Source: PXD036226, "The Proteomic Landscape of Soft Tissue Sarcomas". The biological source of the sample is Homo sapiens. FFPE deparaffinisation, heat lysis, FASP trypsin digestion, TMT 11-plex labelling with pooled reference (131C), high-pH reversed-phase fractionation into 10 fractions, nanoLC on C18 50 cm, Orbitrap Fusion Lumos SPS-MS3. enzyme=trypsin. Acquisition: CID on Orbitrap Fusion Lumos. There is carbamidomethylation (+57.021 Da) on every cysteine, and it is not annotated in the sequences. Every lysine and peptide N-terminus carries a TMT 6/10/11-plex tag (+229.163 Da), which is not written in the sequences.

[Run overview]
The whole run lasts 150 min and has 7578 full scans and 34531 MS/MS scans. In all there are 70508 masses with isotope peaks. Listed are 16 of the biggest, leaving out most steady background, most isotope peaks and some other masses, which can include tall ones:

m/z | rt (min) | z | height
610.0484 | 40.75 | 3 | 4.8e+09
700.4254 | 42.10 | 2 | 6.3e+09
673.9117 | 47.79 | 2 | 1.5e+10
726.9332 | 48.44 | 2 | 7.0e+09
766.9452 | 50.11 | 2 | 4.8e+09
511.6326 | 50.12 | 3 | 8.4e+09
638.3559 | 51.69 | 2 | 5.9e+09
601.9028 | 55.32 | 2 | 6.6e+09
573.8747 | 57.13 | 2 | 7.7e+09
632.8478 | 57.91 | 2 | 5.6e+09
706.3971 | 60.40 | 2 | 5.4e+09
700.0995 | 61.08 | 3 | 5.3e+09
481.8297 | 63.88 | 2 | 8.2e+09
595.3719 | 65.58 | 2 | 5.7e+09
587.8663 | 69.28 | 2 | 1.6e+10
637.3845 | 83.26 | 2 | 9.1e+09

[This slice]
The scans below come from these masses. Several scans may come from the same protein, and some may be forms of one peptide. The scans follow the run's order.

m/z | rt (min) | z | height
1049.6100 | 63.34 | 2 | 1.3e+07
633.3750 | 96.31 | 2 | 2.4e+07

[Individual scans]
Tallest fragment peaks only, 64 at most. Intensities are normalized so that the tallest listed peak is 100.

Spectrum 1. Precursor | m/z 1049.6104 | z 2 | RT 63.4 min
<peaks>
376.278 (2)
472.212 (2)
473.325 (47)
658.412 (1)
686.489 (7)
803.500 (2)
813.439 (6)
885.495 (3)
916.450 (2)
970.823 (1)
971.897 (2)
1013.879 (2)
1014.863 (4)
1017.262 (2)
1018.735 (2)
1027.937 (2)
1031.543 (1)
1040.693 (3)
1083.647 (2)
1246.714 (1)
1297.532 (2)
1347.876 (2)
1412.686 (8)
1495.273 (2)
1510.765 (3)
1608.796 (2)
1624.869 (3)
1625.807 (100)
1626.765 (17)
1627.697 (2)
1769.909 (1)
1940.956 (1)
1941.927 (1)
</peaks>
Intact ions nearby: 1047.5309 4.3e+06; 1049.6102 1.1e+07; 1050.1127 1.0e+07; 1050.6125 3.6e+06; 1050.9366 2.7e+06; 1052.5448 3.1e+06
Ranking:
1. VKPWNYTYDPK (0.99)
Fragment ions:
y1 376.278
y2 473.325
b2 686.489
b9++ 813.439
y10++ 885.495
b5 1083.647
b6 1246.714
y9 1412.686
b9-NH3 1608.796
b9 1625.807
y10 1769.909

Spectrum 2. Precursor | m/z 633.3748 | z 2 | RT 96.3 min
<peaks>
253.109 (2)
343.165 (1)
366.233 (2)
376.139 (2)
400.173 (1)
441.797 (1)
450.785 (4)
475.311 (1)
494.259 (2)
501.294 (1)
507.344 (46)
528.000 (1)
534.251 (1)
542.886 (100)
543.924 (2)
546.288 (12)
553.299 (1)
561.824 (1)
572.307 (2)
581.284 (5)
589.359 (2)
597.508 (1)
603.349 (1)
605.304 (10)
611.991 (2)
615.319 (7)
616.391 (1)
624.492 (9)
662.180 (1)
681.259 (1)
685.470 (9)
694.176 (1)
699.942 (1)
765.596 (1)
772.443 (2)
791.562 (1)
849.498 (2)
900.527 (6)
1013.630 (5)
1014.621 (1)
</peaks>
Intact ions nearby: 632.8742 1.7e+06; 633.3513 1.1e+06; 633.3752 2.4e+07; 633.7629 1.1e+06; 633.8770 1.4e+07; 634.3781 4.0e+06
Ranking:
1. SLAALSQIAY (0.85)
Fragment ions:
y2 253.109
y4 494.259
y5 581.284
b5 685.470
b6 772.443
b7 900.527
b8 1013.630
b8 13C 1014.621

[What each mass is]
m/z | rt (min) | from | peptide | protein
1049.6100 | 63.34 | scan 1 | VKPWNYTYDPK | GYG1
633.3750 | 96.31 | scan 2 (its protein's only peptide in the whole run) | SLAALSQIAY | CALD1 (rests on one peptide)